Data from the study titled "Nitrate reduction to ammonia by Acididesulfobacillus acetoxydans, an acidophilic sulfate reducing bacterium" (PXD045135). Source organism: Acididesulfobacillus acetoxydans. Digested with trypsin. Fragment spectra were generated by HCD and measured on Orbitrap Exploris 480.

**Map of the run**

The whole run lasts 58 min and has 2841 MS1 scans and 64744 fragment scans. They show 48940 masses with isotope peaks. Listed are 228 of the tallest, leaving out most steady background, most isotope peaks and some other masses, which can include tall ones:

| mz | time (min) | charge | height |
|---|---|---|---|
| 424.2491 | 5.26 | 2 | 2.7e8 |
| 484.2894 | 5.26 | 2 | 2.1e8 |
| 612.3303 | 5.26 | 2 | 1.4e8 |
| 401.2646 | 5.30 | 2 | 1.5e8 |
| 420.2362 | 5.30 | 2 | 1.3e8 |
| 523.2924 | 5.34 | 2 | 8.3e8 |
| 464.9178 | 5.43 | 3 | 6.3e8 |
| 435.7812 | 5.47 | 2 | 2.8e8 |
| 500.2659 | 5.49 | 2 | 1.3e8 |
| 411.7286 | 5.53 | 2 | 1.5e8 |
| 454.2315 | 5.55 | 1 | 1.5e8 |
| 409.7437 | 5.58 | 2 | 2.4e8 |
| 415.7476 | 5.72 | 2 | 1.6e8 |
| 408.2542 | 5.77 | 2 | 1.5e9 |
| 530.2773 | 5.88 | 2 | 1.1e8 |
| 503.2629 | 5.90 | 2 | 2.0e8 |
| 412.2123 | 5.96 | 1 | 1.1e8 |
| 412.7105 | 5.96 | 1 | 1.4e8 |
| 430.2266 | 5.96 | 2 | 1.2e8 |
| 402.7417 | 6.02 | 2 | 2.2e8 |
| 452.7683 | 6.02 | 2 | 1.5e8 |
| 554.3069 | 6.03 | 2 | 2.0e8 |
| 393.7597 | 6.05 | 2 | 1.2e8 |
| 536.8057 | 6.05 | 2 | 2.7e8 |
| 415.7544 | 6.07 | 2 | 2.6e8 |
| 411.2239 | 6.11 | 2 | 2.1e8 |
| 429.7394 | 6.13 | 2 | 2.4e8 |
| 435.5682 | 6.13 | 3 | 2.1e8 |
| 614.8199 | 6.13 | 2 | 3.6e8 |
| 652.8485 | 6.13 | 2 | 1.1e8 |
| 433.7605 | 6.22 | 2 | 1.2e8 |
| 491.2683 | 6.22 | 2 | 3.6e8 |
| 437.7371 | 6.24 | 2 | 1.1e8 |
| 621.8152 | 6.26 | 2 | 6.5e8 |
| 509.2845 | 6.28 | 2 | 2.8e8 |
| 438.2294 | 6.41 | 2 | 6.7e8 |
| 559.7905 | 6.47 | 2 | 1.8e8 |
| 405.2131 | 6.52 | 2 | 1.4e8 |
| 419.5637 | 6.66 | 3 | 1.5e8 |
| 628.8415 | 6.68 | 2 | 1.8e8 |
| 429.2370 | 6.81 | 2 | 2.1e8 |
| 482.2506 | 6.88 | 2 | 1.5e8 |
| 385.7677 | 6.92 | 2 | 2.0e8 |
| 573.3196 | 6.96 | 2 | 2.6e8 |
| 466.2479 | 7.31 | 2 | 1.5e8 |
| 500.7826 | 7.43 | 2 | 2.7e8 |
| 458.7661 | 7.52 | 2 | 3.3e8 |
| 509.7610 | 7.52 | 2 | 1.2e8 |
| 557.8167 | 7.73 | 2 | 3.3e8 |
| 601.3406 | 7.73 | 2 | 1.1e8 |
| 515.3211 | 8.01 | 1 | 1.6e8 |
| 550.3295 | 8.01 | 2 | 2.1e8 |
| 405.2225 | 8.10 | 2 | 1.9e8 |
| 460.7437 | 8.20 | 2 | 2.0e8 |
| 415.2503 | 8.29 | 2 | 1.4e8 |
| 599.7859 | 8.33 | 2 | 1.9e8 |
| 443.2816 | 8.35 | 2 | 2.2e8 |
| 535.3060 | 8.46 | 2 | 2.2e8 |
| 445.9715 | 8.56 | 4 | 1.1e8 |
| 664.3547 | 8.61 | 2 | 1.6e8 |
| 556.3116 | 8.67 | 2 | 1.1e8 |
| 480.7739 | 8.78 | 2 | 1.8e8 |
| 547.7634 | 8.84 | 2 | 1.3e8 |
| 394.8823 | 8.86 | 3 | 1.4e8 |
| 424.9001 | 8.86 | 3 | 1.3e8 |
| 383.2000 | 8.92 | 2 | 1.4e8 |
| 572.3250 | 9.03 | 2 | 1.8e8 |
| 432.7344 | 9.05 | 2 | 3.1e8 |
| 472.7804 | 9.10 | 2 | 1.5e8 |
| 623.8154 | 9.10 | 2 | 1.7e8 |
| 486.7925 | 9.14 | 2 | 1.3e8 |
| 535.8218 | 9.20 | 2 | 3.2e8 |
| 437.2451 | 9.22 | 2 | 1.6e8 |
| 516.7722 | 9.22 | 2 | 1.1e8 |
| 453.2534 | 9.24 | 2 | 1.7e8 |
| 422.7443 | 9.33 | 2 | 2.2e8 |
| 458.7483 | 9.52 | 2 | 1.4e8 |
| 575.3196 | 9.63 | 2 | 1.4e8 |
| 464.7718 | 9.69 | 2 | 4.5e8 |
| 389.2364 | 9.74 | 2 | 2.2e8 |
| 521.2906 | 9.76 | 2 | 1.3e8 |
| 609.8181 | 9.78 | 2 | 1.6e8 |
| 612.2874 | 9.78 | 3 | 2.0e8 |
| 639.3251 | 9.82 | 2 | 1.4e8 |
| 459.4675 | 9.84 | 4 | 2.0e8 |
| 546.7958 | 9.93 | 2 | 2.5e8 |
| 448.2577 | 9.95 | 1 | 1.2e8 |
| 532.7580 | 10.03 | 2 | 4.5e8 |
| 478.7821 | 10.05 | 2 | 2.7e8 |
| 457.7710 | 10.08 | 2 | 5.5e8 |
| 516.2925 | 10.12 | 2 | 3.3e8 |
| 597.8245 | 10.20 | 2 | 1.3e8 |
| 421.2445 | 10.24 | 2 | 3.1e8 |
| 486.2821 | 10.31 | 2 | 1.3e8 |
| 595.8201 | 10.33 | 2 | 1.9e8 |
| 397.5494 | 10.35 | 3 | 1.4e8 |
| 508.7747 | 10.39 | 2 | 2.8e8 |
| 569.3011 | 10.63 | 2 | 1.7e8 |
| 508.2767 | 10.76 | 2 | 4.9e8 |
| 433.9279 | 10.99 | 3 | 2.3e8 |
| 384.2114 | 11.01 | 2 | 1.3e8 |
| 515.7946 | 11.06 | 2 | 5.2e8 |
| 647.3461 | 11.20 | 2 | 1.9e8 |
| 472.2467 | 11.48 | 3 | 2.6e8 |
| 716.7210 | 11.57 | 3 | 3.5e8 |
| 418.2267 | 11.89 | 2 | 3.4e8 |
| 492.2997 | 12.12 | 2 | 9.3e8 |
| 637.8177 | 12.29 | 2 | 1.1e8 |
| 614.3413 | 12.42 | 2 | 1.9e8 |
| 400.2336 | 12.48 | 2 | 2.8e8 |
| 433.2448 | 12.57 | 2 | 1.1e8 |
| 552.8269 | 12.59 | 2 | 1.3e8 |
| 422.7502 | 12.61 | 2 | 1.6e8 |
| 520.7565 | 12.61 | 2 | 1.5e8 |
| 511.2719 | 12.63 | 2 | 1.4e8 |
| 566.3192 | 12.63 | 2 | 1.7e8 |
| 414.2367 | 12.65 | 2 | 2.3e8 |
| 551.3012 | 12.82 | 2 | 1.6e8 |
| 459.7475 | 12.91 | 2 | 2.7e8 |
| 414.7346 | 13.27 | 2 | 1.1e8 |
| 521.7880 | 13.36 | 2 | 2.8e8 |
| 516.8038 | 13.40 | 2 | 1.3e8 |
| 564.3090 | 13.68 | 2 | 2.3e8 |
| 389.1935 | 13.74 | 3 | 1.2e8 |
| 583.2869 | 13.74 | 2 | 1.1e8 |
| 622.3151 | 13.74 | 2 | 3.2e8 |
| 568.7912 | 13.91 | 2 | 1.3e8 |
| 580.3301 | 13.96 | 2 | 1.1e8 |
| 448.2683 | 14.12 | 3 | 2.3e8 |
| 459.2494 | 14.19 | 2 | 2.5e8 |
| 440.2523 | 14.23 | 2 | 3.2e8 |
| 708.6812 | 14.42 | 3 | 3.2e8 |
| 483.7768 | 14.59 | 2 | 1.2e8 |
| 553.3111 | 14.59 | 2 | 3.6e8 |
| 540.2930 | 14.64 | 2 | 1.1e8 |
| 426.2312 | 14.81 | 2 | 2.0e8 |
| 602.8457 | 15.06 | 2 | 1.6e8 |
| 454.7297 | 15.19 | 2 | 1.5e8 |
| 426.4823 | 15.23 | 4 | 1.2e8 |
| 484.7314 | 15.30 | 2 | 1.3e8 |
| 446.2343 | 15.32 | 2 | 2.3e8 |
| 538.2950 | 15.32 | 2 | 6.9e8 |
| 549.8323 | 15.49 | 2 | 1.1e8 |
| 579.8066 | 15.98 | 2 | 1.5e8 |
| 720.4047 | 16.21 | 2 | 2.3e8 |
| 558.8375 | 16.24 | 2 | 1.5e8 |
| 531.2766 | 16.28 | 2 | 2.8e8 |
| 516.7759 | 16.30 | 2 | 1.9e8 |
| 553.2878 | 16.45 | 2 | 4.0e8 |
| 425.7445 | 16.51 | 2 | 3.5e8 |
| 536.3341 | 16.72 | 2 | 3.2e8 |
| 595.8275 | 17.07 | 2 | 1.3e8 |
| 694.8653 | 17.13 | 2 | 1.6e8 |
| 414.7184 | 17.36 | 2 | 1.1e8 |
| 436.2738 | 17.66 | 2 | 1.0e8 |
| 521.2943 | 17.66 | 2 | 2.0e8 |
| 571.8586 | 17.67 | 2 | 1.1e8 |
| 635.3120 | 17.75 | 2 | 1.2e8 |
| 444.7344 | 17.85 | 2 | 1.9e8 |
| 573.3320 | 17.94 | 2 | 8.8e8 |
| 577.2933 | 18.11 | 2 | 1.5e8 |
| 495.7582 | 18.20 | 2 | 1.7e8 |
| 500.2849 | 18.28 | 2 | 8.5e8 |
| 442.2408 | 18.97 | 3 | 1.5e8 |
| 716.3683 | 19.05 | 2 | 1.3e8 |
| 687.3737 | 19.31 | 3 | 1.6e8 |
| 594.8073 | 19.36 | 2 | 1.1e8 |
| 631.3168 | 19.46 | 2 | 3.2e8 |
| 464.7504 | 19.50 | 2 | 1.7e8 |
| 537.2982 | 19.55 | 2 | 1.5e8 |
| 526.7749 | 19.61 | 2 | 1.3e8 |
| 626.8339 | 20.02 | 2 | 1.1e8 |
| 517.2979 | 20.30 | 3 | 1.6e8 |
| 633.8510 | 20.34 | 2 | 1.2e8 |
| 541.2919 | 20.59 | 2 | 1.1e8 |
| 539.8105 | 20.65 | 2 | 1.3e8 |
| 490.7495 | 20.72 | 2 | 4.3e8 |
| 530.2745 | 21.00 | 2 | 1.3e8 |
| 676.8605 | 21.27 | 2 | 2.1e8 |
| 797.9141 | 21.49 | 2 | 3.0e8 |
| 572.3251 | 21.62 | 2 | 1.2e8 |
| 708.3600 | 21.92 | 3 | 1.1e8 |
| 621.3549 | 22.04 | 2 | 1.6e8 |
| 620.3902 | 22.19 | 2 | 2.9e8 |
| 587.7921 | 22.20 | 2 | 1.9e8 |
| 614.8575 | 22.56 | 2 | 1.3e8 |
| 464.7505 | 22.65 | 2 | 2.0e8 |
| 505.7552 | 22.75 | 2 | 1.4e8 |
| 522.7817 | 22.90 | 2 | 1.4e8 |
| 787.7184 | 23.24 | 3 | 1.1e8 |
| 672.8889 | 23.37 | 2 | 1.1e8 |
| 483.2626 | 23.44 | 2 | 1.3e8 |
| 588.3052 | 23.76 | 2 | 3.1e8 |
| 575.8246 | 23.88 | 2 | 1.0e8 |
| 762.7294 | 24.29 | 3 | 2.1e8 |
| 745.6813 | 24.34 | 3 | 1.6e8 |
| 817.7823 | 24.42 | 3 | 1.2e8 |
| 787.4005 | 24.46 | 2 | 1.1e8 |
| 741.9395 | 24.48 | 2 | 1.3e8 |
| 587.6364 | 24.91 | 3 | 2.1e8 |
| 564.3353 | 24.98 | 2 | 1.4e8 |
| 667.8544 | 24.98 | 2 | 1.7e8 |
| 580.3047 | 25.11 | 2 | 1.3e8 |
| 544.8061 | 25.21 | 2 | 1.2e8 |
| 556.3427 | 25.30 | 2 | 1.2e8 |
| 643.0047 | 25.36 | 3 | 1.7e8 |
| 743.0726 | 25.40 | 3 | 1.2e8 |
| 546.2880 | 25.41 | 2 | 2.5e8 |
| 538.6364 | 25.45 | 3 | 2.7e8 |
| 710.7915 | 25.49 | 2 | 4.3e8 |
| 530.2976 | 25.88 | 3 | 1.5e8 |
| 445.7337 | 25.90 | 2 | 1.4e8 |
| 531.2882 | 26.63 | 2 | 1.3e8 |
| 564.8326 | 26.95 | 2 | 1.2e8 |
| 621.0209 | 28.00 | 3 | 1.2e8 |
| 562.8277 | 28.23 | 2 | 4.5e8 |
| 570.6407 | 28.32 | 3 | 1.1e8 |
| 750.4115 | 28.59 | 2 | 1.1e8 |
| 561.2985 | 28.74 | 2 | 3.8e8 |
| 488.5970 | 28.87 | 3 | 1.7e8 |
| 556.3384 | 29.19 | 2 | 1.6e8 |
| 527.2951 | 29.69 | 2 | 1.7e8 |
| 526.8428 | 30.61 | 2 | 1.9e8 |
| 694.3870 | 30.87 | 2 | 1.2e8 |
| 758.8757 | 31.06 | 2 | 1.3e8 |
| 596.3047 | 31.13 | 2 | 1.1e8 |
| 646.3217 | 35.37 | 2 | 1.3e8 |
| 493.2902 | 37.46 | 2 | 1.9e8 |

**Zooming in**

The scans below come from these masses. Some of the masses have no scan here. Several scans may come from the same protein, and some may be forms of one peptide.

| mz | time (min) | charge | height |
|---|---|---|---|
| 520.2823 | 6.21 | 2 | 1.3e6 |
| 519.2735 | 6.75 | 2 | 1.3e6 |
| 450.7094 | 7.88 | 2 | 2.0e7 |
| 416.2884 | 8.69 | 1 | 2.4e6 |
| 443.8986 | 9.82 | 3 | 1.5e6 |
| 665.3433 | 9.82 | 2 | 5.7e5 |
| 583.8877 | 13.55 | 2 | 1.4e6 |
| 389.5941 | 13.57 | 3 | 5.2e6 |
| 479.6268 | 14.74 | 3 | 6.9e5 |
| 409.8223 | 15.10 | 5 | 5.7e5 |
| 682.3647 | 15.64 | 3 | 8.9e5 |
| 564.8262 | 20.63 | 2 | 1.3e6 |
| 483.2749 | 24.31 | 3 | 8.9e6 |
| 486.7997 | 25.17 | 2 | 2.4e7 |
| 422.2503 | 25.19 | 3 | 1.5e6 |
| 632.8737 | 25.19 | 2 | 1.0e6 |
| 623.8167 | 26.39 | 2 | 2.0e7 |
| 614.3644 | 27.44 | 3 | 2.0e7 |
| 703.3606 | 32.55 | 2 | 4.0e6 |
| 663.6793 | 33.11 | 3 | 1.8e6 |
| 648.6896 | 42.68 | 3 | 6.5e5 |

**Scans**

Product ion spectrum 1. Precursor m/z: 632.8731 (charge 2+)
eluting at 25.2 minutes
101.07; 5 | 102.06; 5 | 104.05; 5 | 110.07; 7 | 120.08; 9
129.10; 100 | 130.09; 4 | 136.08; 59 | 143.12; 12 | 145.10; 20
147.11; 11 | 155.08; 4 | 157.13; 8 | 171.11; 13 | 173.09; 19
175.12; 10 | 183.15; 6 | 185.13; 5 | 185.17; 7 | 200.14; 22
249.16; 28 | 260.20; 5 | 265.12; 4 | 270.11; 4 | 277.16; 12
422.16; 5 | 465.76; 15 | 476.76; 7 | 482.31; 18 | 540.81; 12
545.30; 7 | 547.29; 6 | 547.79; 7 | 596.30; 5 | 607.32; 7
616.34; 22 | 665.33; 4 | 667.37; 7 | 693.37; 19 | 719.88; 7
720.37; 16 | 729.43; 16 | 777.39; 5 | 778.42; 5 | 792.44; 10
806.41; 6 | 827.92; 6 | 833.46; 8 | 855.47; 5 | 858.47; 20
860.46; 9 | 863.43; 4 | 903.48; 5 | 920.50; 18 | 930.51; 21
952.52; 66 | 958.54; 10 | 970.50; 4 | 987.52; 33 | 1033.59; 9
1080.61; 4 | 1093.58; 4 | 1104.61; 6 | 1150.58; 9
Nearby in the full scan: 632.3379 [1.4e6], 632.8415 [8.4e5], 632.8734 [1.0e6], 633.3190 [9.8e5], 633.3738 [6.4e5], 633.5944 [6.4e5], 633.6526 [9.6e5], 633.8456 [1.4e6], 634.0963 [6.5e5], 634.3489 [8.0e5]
Proposed peptides:
- IAKPGDFYLLK, probability 99%
What each peak is: 129.10 y1-H2O, 952.52 y8, 136.08 imm(Y), 540.81 y9²⁺, 147.11 y1, 120.08 imm(F), 157.13 a2, 476.76 y8²⁺, 185.13 b2, 260.20 y2, 855.47 y7, 270.11 internal PGD, 1080.61 y9, 130.09 y1-NH3
Likely interfering peptide: IYEEIAEQLR (2+), giving 175.12 y1, 277.16 b2, 545.30 y4, 616.34 y5, 729.43 y6, 858.47 y7, 987.52 y8, 1150.58 y9

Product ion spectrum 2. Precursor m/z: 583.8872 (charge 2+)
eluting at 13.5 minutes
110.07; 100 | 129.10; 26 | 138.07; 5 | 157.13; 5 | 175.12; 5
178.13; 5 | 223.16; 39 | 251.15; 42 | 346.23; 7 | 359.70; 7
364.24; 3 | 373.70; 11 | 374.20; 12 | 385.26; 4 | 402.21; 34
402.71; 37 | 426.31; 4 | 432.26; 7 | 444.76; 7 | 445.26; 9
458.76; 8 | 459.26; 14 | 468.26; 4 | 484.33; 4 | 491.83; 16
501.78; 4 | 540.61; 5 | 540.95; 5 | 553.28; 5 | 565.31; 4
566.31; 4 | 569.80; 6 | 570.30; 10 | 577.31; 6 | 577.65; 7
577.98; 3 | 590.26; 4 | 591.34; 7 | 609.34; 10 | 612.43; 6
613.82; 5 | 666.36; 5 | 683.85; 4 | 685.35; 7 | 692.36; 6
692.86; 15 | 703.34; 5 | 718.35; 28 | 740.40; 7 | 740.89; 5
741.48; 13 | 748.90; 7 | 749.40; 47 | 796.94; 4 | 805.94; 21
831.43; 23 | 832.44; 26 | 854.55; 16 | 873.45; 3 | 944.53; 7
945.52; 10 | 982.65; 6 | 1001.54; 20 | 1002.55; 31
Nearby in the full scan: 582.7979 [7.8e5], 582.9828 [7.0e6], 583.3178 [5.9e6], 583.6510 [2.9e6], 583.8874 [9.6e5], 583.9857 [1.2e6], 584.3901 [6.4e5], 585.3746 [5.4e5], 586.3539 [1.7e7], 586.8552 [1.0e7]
Proposed peptides:
- AIKLEKVPLR, probability 90%
What each peak is: 854.55 y7, 491.83 y8²⁺, 741.48 y6, 982.65 y8, 612.43 y5, 157.13 a2, 175.12 y1, 385.26 y3, 426.31 b4, 484.33 y4
Likely interfering peptide: HLLGTSHGLLGNDREK (3+), giving 251.15 b2, 364.24 b3, 432.26 y3, 609.34 b6, 718.35 y6, 831.43 y7, 944.53 y8, 1001.54 y9

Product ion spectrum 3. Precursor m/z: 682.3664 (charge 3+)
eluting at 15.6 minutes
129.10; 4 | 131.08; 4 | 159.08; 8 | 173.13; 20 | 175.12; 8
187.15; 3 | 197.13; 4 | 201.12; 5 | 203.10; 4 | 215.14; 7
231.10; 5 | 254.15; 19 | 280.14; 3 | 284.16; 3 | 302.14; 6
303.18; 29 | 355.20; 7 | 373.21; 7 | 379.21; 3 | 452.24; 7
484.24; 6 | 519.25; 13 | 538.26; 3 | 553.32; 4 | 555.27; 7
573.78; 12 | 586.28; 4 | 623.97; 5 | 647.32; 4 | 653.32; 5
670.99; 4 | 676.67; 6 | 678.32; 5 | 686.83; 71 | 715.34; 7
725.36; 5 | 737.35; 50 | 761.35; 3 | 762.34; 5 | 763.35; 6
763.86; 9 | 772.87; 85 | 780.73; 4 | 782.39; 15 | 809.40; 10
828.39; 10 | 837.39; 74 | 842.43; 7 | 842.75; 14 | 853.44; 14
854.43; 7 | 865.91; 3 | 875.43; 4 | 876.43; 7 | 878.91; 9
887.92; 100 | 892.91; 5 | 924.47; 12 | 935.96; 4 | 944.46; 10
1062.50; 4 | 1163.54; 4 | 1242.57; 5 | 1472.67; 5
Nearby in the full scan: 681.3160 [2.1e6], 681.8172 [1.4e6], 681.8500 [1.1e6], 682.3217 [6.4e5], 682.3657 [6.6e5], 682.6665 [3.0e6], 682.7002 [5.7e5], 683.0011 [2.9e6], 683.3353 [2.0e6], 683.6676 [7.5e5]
Proposed peptides:
- AAHVLKQEMLAAGGDAAVHR, probability 90%
What each peak is: 782.39 y8, 853.44 y9, 924.47 y10, 175.12 y1, 725.36 y7, 553.32 y5, 280.14 b3, 379.21 b4

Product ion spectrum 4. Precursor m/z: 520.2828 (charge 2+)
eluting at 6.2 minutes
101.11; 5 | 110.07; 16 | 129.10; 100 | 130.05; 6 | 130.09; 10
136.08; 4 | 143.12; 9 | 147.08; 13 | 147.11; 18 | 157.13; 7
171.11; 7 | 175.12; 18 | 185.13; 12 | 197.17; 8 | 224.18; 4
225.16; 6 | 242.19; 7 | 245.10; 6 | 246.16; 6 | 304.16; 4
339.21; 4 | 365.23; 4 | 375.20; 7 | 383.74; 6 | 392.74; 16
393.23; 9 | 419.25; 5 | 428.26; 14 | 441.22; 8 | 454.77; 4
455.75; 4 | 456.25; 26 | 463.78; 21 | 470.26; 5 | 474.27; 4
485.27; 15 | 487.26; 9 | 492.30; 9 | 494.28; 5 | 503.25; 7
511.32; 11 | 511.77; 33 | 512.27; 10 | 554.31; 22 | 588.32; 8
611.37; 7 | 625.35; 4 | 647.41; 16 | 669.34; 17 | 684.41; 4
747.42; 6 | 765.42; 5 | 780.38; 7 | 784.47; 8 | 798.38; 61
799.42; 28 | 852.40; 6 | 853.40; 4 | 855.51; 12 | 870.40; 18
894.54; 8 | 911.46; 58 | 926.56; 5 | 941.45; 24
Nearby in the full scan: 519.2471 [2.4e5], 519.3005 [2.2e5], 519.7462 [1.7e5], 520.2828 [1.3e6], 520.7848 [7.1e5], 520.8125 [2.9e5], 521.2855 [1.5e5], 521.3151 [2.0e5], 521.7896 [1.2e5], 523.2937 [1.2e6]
Proposed peptides:
- KLEDLHER, probability 99%
What each peak is: 798.38 y6, 911.46 y7, 511.77 parent-NH3²⁺, 554.31 y4, 175.12 y1, 669.34 y5, 110.07 imm(H), 441.22 y3, 242.19 b2, 225.16 b2-NH3, 101.11 a1, 304.16 y2, 224.18 b2-H2O

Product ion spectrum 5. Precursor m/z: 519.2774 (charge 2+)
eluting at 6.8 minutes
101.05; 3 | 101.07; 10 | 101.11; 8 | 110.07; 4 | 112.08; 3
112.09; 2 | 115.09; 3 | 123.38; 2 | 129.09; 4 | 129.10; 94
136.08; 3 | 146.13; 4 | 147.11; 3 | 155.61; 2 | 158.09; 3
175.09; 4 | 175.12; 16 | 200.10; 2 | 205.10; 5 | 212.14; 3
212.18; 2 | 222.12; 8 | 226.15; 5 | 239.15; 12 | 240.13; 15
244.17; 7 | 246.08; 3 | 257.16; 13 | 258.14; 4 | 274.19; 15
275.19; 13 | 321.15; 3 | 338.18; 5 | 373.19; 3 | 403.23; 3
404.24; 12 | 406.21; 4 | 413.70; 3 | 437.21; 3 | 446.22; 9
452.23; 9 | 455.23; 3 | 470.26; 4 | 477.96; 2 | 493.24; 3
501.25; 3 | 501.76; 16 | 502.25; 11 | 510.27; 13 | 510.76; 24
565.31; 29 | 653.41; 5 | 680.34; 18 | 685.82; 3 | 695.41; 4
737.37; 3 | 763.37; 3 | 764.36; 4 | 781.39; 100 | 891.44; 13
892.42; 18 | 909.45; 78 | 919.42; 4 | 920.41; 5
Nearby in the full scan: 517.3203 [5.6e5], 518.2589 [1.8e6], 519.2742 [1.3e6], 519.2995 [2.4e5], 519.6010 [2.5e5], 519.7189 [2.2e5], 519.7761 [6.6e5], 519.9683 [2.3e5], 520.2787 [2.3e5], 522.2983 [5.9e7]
Proposed peptides:
- KQTDLNYR, probability 99%
What each peak is: 781.39 y6, 909.45 y7, 565.31 y4, 510.76 parent-NH3²⁺, 680.34 y5, 892.42 y7-NH3, 175.12 y1, 240.13 b2-NH3, 257.16 b2, 510.27 parent-H2O²⁺, 891.44 y7-H2O, 239.15 b2-H2O, 101.07 imm(Q), 446.22 y7-H2O²⁺, 452.23 y3, 101.11 a1, 338.18 y2, 764.36 y6-NH3, 455.23 y7²⁺, 136.08 imm(Y), 158.09 y1-NH3, 112.09 imm(R-NH3)

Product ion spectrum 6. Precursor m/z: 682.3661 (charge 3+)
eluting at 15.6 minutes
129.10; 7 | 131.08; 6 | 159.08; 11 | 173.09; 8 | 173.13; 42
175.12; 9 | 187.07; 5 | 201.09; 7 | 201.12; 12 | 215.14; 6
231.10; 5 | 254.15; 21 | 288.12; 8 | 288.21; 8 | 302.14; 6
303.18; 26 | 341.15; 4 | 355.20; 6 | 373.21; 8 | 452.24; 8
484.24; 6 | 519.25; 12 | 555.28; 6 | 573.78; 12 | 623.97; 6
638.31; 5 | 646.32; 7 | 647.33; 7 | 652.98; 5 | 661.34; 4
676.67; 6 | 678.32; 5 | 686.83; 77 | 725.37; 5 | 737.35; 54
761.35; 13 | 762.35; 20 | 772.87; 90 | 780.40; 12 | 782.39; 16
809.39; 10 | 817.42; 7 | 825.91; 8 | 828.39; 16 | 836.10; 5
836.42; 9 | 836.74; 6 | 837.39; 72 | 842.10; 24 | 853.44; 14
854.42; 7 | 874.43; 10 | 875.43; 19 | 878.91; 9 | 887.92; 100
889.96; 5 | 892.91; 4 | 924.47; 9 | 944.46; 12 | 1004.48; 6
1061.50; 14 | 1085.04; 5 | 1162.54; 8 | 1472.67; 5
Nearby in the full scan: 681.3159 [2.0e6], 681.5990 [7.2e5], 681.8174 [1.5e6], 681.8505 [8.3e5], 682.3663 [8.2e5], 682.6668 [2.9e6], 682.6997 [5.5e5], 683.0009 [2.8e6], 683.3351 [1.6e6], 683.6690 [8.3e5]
The same precursor as scan 3 and at about the same time. Recurring here: that scan's y1, y7, y8, y9 and y10.
Proposed peptides:
- AAHVLKQEMLAAGGDAAVHR, probability 90%
What each peak is: 782.39 y8, 853.44 y9, 175.12 y1, 924.47 y10, 725.37 y7
Likely interfering peptide: EATGELDENDLR (2+), giving 201.09 b2, 288.21 y2, 302.14 b3, 646.32 y5, 761.35 y6, 874.43 y7

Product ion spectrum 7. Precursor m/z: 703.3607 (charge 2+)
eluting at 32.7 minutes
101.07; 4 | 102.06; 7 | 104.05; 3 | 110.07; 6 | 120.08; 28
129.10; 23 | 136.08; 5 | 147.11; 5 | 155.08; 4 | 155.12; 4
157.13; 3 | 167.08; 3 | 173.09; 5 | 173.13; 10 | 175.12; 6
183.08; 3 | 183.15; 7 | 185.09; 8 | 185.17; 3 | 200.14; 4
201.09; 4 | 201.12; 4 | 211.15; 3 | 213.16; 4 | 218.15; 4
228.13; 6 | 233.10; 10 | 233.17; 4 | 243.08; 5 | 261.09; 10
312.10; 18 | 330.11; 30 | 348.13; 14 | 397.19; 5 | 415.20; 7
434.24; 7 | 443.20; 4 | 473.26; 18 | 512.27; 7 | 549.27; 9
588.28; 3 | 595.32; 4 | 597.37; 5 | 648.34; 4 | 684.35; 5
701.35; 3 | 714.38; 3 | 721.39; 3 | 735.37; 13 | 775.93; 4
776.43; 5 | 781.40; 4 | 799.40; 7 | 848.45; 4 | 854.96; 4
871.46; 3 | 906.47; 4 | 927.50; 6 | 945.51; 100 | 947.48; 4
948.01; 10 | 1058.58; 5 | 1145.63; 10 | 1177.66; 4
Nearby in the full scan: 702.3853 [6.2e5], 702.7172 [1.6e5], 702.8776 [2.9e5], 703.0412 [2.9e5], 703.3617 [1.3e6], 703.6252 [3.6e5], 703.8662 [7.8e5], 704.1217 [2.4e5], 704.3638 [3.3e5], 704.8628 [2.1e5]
Proposed peptides:
- EMSIPLSVDTWK, probability 99%
What each peak is: 945.51 y8, 330.11 b3-H2O, 129.10 y1-H2O, 473.26 y8²⁺, 348.13 b3, 735.37 y6, 1145.63 y10, 233.10 a2, 173.13 internal SI-CO, 261.09 b2, 549.27 y4, 102.06 a1, 434.24 y3, 512.27 internal PLSVD, 183.15 internal IP-CO, 927.50 y8-H2O, 243.08 b2-H2O, 1058.58 y9, 147.11 y1, 848.45 y7, 648.34 y5, 443.20 b4-H2O, 201.12 internal SI, 104.05 imm(M), 211.15 internal IP

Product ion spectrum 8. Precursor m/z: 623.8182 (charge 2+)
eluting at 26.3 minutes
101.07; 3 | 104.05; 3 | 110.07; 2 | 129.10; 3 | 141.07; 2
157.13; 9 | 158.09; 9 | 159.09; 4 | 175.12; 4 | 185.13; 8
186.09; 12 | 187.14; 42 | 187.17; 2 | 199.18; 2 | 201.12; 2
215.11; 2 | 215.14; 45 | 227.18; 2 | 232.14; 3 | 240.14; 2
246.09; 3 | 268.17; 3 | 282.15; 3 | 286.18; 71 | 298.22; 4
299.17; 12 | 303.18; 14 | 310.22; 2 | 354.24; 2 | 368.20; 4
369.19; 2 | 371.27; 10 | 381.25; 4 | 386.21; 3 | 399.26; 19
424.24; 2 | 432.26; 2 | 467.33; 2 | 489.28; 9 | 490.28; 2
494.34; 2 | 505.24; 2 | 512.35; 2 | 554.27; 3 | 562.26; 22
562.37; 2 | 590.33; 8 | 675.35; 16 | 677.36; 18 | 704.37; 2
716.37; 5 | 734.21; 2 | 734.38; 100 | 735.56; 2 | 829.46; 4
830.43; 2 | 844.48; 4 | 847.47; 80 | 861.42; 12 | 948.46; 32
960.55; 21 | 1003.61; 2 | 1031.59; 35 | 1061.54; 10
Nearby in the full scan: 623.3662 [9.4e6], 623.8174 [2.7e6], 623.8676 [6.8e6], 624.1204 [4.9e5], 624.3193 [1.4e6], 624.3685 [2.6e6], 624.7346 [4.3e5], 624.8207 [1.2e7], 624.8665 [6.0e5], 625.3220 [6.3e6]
Proposed peptides:
- NALSWIGSDQR, probability 99%
What each peak is: 948.46 y8, 562.26 y5, 675.35 y6, 303.18 y2, 299.17 b3, 861.42 y7, 186.09 b2, 1061.54 y9, 158.09 a2, 175.12 y1, 368.20 b4-H2O, 159.09 imm(W), 101.07 imm(Q), 282.15 b3-NH3, 386.21 b4, 554.27 b5-H2O, 505.24 y4
Likely interfering peptide: TLAILGSTGSIGR (2+), giving 215.14 b2, 232.14 y2, 286.18 b3, 399.26 b4, 432.26 y4, 489.28 y5, 512.35 b5, 590.33 y6, 677.36 y7, 734.38 y8, 847.47 y9, 960.55 y10, 1031.59 y11

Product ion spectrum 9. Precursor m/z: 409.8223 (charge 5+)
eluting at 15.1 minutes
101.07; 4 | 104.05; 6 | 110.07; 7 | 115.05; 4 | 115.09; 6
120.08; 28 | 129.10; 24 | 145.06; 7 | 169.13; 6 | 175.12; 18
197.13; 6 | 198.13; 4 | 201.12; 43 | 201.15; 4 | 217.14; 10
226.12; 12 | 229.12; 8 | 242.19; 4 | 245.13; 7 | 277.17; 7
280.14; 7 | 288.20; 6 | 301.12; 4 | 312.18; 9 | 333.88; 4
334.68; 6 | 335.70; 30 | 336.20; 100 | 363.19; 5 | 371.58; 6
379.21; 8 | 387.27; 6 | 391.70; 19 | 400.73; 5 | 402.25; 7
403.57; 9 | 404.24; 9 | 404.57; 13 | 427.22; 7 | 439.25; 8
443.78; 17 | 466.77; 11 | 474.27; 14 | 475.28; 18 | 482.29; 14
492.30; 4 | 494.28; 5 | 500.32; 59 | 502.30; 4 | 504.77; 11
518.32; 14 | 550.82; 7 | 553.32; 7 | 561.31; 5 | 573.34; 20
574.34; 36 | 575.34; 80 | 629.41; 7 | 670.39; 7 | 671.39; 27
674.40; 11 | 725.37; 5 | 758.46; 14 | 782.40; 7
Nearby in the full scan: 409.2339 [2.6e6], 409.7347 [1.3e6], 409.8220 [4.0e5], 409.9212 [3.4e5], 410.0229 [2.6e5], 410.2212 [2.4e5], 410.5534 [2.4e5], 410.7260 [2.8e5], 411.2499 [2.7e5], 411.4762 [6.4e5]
Same neutral mass as scan 6, at another charge. Shared peaks include that scan's y1, y7 and y8.
Proposed peptides:
- AAHVLKQEMLAAGGDAAVHR, probability 99%
What each peak is: 391.70 y8²⁺, 175.12 y1, 482.29 y4, 504.77 b9²⁺, 312.18 y2, 379.21 b4, 439.25 b8²⁺, 427.22 y9²⁺, 110.07 imm(H), 782.40 y8, 553.32 y5, 277.17 y5²⁺, 280.14 b3, 334.68 y6²⁺, 104.05 imm(M), 115.09 a2, 363.19 y7²⁺, 725.37 y7, 492.30 b5, 101.07 imm(Q)

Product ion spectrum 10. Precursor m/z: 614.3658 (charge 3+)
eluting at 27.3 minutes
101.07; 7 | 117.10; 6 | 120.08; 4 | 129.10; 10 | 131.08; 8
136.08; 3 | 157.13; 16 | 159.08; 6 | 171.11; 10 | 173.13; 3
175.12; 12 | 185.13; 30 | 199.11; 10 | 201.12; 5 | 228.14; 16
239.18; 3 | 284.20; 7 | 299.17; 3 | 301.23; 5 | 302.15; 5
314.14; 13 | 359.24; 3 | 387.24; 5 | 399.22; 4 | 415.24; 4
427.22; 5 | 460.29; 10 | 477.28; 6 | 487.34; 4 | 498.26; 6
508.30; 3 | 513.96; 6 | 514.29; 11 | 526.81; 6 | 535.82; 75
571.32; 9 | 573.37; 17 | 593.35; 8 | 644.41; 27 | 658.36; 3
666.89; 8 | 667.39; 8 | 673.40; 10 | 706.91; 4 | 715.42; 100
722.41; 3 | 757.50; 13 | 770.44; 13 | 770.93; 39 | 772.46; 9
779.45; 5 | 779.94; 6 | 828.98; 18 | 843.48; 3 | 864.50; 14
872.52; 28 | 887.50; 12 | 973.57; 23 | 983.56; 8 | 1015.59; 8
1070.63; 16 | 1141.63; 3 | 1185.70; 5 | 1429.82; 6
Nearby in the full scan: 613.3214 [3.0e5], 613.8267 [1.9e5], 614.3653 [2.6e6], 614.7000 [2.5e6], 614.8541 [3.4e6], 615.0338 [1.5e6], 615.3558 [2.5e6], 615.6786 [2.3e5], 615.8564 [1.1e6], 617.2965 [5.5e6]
Proposed peptides:
- LAVQPFGLKDVGEALKR, probability 99%
What each peak is: 715.42 y13²⁺, 770.93 y14-NH3²⁺, 185.13 b2, 828.98 y15²⁺, 157.13 a2, 228.14 internal VQ, 864.50 y16²⁺, 770.44 y14-H2O²⁺, 887.50 y8, 175.12 y1, 673.40 y6, 171.11 internal AV, 772.46 y7, 667.39 y12²⁺+i, 593.35 y11²⁺, 1015.59 y9, 666.89 y12²⁺, 101.07 imm(Q), 284.20 b3, 1429.82 y13, 779.94 y14²⁺+i, 779.45 y14²⁺, 1185.70 y11, 302.15 internal PFG, 706.91 y13-NH3²⁺, 120.08 imm(F), 487.34 y4, 415.24 internal PFGL, 658.36 internal PFGLKD, 299.17 internal AVQ, 508.30 y9²⁺
Likely interfering peptide: SAPTDLALTLAR (2+), giving 159.08 b2, 359.24 y3, 460.29 y4, 573.37 y5, 644.41 y6, 872.52 y8, 973.57 y9, 1070.63 y10

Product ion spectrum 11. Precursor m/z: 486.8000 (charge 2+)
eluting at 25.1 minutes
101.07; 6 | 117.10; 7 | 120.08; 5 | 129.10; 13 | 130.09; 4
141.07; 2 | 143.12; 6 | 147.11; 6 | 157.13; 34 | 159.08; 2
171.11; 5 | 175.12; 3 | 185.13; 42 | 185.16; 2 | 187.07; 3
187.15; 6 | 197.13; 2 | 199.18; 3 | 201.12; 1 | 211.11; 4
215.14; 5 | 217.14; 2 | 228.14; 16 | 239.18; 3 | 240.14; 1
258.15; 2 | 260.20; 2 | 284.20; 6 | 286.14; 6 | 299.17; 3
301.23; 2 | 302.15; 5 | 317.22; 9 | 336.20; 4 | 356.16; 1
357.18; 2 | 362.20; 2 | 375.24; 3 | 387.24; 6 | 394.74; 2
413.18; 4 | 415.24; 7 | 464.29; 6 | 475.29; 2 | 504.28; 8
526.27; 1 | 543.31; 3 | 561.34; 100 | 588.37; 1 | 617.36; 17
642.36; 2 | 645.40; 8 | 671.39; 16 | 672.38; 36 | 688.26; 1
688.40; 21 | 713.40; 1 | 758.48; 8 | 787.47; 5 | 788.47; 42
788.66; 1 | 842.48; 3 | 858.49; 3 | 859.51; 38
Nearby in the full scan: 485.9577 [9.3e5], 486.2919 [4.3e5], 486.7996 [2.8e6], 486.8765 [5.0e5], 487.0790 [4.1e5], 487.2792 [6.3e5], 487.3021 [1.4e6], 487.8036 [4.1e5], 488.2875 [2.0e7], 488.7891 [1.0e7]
Relative to scan 10, the neutral mass is about 868.49 Da lighter. Shared peaks include that scan's b2 and b3. Moved by the same mass, divided by the ion's charge: scan 10's y13 to 561.34 (y5 here), y15²⁺ to 394.74 (y7²⁺ here).
Proposed peptides:
- LAVQPFGLK, probability 99%
What each peak is: 561.34 y5, 185.13 b2, 788.47 y7, 859.51 y8, 672.38 y6-NH3, 157.13 a2, 228.14 internal VQ, 129.10 y1-H2O, 317.22 y3, 415.24 internal PFGL, 147.11 y1, 143.12 internal AV-CO, 284.20 b3, 101.07 imm(Q), 464.29 y4, 120.08 imm(F), 171.11 internal AV, 302.15 internal PFG, 130.09 y1-NH3, 299.17 internal AVQ, 842.48 y8-NH3, 394.74 y7²⁺, 260.20 y2, 713.40 b7
Likely interfering peptide: LTLGLIQSK (2+), giving 215.14 b2, 362.20 y3, 475.29 y4, 588.37 y5, 645.40 y6, 758.48 y7

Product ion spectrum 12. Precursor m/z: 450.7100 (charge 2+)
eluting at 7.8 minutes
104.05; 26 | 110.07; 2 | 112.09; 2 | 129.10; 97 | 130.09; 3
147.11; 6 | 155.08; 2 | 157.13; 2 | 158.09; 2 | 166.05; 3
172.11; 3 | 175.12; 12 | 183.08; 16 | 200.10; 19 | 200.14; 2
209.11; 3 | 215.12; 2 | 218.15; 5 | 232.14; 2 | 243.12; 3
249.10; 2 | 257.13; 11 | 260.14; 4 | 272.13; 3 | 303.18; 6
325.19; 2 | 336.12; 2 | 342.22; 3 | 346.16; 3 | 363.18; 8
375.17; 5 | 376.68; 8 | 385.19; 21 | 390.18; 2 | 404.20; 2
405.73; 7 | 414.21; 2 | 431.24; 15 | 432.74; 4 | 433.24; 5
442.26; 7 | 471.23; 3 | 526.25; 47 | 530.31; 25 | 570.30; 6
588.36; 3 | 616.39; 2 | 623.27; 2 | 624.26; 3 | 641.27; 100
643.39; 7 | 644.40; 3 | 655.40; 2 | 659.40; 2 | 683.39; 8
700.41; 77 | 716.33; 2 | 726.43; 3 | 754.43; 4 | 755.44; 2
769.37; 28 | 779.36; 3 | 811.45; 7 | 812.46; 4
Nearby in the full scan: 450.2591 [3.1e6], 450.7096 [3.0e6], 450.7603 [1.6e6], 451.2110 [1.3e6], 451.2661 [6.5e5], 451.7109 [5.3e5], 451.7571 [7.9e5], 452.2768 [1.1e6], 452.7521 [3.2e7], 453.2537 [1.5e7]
Proposed peptides:
- MKDYGMR, probability 99%
What each peak is: 641.27 y5, 526.25 y4, 769.37 y6, 104.05 imm(M), 385.19 y6²⁺, 175.12 y1, 376.68 y6-NH3²⁺, 363.18 y3, 375.17 b3, 260.14 b2, 346.16 y3-NH3, 243.12 b2-NH3, 336.12 internal DYG, 158.09 y1-NH3, 112.09 imm(R-NH3), 623.27 y5-H2O
Likely interfering peptide: AQGLVQAGR (2+), giving 200.10 b2, 232.14 y2, 257.13 b3, 303.18 y3, 431.24 y4, 530.31 y5, 643.39 y6, 700.41 y7

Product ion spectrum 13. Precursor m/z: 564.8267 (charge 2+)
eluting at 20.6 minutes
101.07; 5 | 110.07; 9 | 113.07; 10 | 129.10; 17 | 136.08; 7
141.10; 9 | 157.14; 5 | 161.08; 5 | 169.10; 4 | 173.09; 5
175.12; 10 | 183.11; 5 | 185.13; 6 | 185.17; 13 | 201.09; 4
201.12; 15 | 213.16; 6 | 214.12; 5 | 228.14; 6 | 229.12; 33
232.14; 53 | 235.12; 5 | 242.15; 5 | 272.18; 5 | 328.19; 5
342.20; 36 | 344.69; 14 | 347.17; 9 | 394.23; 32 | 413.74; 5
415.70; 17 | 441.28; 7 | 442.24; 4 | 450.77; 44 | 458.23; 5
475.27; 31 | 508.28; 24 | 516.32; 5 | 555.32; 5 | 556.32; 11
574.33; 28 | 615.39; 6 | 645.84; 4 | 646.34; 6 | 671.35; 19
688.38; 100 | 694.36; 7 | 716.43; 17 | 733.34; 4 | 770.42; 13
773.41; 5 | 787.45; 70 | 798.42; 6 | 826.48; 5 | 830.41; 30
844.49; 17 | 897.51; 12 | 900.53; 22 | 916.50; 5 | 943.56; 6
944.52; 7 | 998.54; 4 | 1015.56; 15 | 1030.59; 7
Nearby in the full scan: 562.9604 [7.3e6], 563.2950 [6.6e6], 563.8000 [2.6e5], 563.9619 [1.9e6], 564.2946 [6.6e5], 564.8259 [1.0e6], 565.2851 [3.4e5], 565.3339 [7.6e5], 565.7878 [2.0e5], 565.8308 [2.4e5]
Proposed peptides:
- LADGGTVIAVGR, probability 55%
What each peak is: 232.14 y2, 508.28 y11²⁺, 1015.56 y11, 897.51 b10, 556.32 parent-NH3²⁺, 175.12 y1, 944.52 y10, 185.13 b2, 157.14 a2, 998.54 y11-NH3
Likely interfering peptide: VSVQTVEVIR (2+), giving 516.32 y4, 716.43 y6, 844.49 y7, 943.56 y8, 1030.59 y9

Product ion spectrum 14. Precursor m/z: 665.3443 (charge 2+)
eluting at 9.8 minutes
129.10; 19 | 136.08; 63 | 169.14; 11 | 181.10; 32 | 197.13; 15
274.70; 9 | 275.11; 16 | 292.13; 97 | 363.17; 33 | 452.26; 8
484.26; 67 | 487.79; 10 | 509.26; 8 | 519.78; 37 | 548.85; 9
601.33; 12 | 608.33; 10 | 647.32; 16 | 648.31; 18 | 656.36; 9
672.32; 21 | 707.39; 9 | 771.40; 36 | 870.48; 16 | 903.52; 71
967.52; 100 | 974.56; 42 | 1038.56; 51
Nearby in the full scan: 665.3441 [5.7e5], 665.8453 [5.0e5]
Proposed peptides:
- YQAPVVVM[Oxidation]HNR, probability 99%
What each peak is: 967.52 y8, 292.13 b2, 903.52 y8-CH4SO, 484.26 y8²⁺, 136.08 imm(Y), 1038.56 y9, 974.56 y9-CH4SO, 519.78 y9²⁺, 771.40 y6, 363.17 b3, 672.32 y5, 275.11 b2-NH3, 197.13 internal PV, 169.14 internal PV-CO, 487.79 y9-CH4SO²⁺, 608.33 y5-CH4SO, 509.26 y4-CH4SO, 452.26 y8-CH4SO²⁺

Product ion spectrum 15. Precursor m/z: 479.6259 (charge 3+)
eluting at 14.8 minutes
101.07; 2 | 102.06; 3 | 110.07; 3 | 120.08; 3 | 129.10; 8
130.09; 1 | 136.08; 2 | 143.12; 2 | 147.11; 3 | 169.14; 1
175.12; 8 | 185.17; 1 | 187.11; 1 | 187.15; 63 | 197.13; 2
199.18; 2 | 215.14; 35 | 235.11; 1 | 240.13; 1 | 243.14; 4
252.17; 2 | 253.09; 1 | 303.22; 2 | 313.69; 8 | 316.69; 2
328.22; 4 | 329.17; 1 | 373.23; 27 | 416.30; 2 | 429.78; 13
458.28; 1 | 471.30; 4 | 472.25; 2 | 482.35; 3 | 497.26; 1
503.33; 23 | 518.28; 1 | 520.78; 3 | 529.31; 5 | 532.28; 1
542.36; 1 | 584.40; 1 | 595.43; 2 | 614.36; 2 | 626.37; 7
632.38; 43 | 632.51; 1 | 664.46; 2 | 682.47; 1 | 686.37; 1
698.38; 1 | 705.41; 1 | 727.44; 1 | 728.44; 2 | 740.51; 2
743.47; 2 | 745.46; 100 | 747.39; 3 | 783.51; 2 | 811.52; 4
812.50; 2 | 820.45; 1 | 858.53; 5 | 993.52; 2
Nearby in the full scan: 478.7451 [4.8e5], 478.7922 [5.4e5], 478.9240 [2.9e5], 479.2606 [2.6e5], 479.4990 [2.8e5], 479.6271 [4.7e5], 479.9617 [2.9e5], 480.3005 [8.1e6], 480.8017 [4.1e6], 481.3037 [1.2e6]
Proposed peptides:
- RLLVLSEPPKER, probability 99%
What each peak is: 632.38 y11-NH3²⁺, 175.12 y1, 313.69 y5²⁺, 626.37 y5, 529.31 y4, 811.52 b7, 482.35 b4, 102.06 imm(E), 783.51 a7, 595.43 b5, 664.46 b6-H2O, 682.47 b6
Likely interfering peptide: TLLESIKR (2+), giving 215.14 b2, 303.22 y2, 328.22 b3, 416.30 y3, 503.33 y4, 745.46 y6

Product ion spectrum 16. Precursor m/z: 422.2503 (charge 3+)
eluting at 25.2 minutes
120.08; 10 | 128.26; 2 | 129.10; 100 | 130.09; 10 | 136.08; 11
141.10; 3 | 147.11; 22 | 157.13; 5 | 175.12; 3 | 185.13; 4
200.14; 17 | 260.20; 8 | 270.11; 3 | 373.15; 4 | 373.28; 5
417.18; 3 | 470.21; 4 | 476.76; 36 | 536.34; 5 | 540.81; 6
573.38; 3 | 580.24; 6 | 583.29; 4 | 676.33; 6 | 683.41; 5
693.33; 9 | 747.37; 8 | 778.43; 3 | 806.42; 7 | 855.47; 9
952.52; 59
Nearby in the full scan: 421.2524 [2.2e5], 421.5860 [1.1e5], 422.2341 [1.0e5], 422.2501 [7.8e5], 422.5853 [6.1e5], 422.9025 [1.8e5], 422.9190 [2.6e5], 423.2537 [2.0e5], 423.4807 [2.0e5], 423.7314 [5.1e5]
Same neutral mass as scan 1, at another charge and at about the same time. The peaks in common include scan 1's b2, y1, y2, y7, y8, y8²⁺ and y9²⁺.
Proposed peptides:
- IAKPGDFYLLK, probability 99%
What each peak is: 129.10 y1-H2O, 952.52 y8, 476.76 y8²⁺, 147.11 y1, 200.14 internal AK, 136.08 imm(Y), 120.08 imm(F), 130.09 y1-NH3, 693.33 internal PGDFYL, 855.47 y7, 260.20 y2, 540.81 y9²⁺, 580.24 internal PGDFY, 157.13 a2, 683.41 y5, 373.28 y3, 536.34 y4, 185.13 b2, 270.11 internal PGD, 417.18 internal PGDF

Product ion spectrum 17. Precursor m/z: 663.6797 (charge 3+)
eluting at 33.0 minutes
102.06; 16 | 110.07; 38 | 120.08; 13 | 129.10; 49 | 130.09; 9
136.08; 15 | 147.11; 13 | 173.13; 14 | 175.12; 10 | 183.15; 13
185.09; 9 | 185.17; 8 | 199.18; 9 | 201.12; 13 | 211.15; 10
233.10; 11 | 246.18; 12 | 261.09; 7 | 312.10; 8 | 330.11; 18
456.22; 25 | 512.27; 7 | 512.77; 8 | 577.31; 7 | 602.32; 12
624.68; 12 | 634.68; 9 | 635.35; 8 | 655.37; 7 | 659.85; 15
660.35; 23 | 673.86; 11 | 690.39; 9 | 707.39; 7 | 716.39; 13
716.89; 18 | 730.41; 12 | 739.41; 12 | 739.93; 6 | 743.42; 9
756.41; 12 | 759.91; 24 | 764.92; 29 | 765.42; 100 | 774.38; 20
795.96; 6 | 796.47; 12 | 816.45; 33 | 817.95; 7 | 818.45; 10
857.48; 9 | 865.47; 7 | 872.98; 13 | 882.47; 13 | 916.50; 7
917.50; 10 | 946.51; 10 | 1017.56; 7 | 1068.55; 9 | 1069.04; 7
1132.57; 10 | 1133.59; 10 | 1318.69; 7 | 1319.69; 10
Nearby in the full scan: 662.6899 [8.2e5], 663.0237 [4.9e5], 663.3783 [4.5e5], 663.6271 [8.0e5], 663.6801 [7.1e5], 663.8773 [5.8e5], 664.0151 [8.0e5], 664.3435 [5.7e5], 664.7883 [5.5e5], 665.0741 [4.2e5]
Against scan 7, this peptide measures about 583.31 Da heavier. Recurring here: that scan's b2. Moved by the same mass, divided by the ion's charge: that scan's y1 to 730.41 (y7 here), y3 to 1017.56 (y9 here), y4 to 1132.57 (y10 here), y6 to 1318.69 (y12 here), y8²⁺ to 764.92 (y14²⁺ here).
Proposed peptides:
- EMSIPLSVDTWKAEVAGR, probability 99%
What each peak is: 764.92 y14²⁺, 660.35 y12²⁺+i, 330.11 b3-H2O, 716.89 y13²⁺+i, 102.06 a1, 659.85 y12²⁺, 716.39 y13²⁺, 730.41 y7, 602.32 y6, 756.41 y14-NH3²⁺, 233.10 a2, 1319.69 y12+i, 1133.59 y10+i, 1132.57 y10, 175.12 y1, 1017.56 y9, 707.39 y13-H2O²⁺, 1318.69 y12, 916.50 y8, 261.09 b2, 512.27 internal PLSVD

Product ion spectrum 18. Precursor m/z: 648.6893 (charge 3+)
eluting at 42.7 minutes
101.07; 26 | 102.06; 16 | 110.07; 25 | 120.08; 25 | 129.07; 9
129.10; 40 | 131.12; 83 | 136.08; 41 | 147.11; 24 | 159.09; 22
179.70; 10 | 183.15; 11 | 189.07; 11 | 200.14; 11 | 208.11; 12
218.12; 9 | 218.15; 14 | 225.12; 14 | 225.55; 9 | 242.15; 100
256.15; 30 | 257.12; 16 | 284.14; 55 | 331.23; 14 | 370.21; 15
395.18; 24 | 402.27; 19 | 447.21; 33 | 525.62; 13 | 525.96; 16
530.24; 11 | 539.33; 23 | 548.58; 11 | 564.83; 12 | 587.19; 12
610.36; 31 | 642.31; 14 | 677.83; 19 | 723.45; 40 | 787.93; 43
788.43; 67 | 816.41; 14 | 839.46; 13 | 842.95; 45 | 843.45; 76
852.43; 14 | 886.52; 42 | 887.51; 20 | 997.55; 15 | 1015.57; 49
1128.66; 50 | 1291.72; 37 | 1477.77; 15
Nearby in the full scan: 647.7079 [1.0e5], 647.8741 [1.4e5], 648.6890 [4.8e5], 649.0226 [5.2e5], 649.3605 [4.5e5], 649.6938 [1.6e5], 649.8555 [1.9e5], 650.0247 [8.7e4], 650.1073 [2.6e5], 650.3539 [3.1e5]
Proposed peptides:
- LQQPWYLEYLAHAIAK, probability 99%
What each peak is: 242.15 b2, 843.45 y14-NH3²⁺, 788.43 y13²⁺+i, 284.14 internal PW, 1128.66 y10, 1015.57 y9, 842.95 y14-H2O²⁺, 787.93 y13²⁺, 886.52 y8, 136.08 imm(Y), 129.10 y1-H2O, 723.45 y7, 1291.72 y11, 447.21 internal PWY, 610.36 y6, 256.15 internal PW-CO, 101.07 imm(Q), 110.07 imm(H), 147.11 y1, 539.33 y5, 159.09 imm(W), 402.27 y4, 257.12 internal QQ, 102.06 imm(E), 525.96 y13³⁺+i, 370.21 b3, 997.55 y9-H2O, 1477.77 y12, 225.12 b2-NH3, 331.23 y3, 816.41 b6, 218.15 y2, 525.62 y13³⁺, 564.83 y10²⁺, 200.14 y2-H2O

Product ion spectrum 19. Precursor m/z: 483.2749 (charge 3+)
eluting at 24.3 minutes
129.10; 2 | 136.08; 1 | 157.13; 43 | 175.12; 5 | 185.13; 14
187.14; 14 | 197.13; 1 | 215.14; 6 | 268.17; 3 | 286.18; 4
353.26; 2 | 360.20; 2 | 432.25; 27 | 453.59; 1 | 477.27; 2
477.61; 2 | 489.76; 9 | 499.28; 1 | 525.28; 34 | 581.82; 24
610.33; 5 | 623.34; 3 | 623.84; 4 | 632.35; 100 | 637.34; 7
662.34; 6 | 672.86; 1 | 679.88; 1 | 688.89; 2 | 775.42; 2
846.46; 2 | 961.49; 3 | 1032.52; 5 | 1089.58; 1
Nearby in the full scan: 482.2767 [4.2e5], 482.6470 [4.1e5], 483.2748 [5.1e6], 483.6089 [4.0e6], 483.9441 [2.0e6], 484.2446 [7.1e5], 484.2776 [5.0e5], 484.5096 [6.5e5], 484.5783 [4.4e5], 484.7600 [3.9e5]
Proposed peptides:
- AITLADAIYRGQR, probability 99%
What each peak is: 632.35 y11²⁺, 157.13 a2, 525.28 y9²⁺, 432.25 y7²⁺, 581.82 y10²⁺, 187.14 internal IT-CO, 185.13 b2, 489.76 y8²⁺, 662.34 y5-NH3, 215.14 internal IT, 1032.52 y9-NH3, 175.12 y1, 286.18 b3, 623.84 y11-H2O²⁺+i, 623.34 y11-H2O²⁺, 961.49 y8-NH3, 268.17 b3-H2O, 775.42 y6-NH3, 477.61 parent-H2O³⁺+i, 477.27 parent-H2O³⁺, 360.20 y3, 846.46 y7-NH3, 688.89 y12²⁺, 197.13 internal IT-H2O, 679.88 y12-H2O²⁺, 136.08 imm(Y), 499.28 y4-NH3

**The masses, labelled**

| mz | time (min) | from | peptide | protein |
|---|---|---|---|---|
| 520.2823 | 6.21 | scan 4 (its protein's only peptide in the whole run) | KLEDLHER | Type II secretion system protein (A0A8S0X5F3) (rests on one peptide) |
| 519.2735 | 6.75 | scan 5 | KQTDLNYR | N-acetylmuramoyl-L-alanine amidase (A0A8S0Y1S1) |
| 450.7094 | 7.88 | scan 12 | MKDYGMR | Dihydropteroate synthase (A0A8S0Y1S9) |
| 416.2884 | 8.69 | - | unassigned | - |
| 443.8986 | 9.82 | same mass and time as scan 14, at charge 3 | YQAPVVVM[Oxidation]HNR | Dihydropteroate synthase (A0A8S0Y1S9) |
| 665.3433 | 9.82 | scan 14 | YQAPVVVM[Oxidation]HNR | Dihydropteroate synthase (A0A8S0Y1S9) |
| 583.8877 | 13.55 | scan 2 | AIKLEKVPLR | Dihydropteroate synthase (A0A8S0Y1S9) |
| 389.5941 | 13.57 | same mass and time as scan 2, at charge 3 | AIKLEKVPLR | Dihydropteroate synthase (A0A8S0Y1S9) |
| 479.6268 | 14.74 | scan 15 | RLLVLSEPPKER | Dihydropteroate synthase (A0A8S0Y1S9) |
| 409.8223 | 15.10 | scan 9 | AAHVLKQEMLAAGGDAAVHR | Dihydropteroate synthase (A0A8S0Y1S9) |
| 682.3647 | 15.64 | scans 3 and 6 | AAHVLKQEMLAAGGDAAVHR | Dihydropteroate synthase (A0A8S0Y1S9) |
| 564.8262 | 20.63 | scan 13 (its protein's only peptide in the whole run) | LADGGTVIAVGR (uncertain) | Uncharacterized protein (A0A8S0VW34), if the peptide is right (rests on one peptide) |
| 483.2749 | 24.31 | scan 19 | AITLADAIYRGQR | Dihydropteroate synthase (A0A8S0Y1S9) |
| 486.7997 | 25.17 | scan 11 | LAVQPFGLK | Dihydropteroate synthase (A0A8S0Y1S9) |
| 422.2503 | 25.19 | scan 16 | IAKPGDFYLLK | N-acetylmuramoyl-L-alanine amidase (A0A8S0Y1S1) |
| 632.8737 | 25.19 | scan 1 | IAKPGDFYLLK | N-acetylmuramoyl-L-alanine amidase (A0A8S0Y1S1) |
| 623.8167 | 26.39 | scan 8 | NALSWIGSDQR | Dihydropteroate synthase (A0A8S0Y1S9) |
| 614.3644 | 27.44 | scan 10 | LAVQPFGLKDVGEALKR | Dihydropteroate synthase (A0A8S0Y1S9) |
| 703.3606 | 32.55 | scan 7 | EMSIPLSVDTWK | Dihydropteroate synthase (A0A8S0Y1S9) |
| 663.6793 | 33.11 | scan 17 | EMSIPLSVDTWKAEVAGR | Dihydropteroate synthase (A0A8S0Y1S9) |
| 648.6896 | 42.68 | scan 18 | LQQPWYLEYLAHAIAK | N-acetylmuramoyl-L-alanine amidase (A0A8S0Y1S1) |

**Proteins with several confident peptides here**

- Scans 1, 5, 16 and 18: 3 peptides of N-acetylmuramoyl-L-alanine amidase (DEACI_0509, A0A8S0Y1S1). These scans cover residues 114-121, 181-191 and 214-229 of its 238 residues.
- Scans 2, 3, 6, 7, 8, 9, 10, 11, 12, 14, 15, 17 and 19: 11 peptides of Dihydropteroate synthase (DEACI_0549, A0A8S0Y1S9). These scans cover residues 1-7, 19-29, 42-71, 99-126, 214-231, 259-269 and 385-397 of its 404 residues.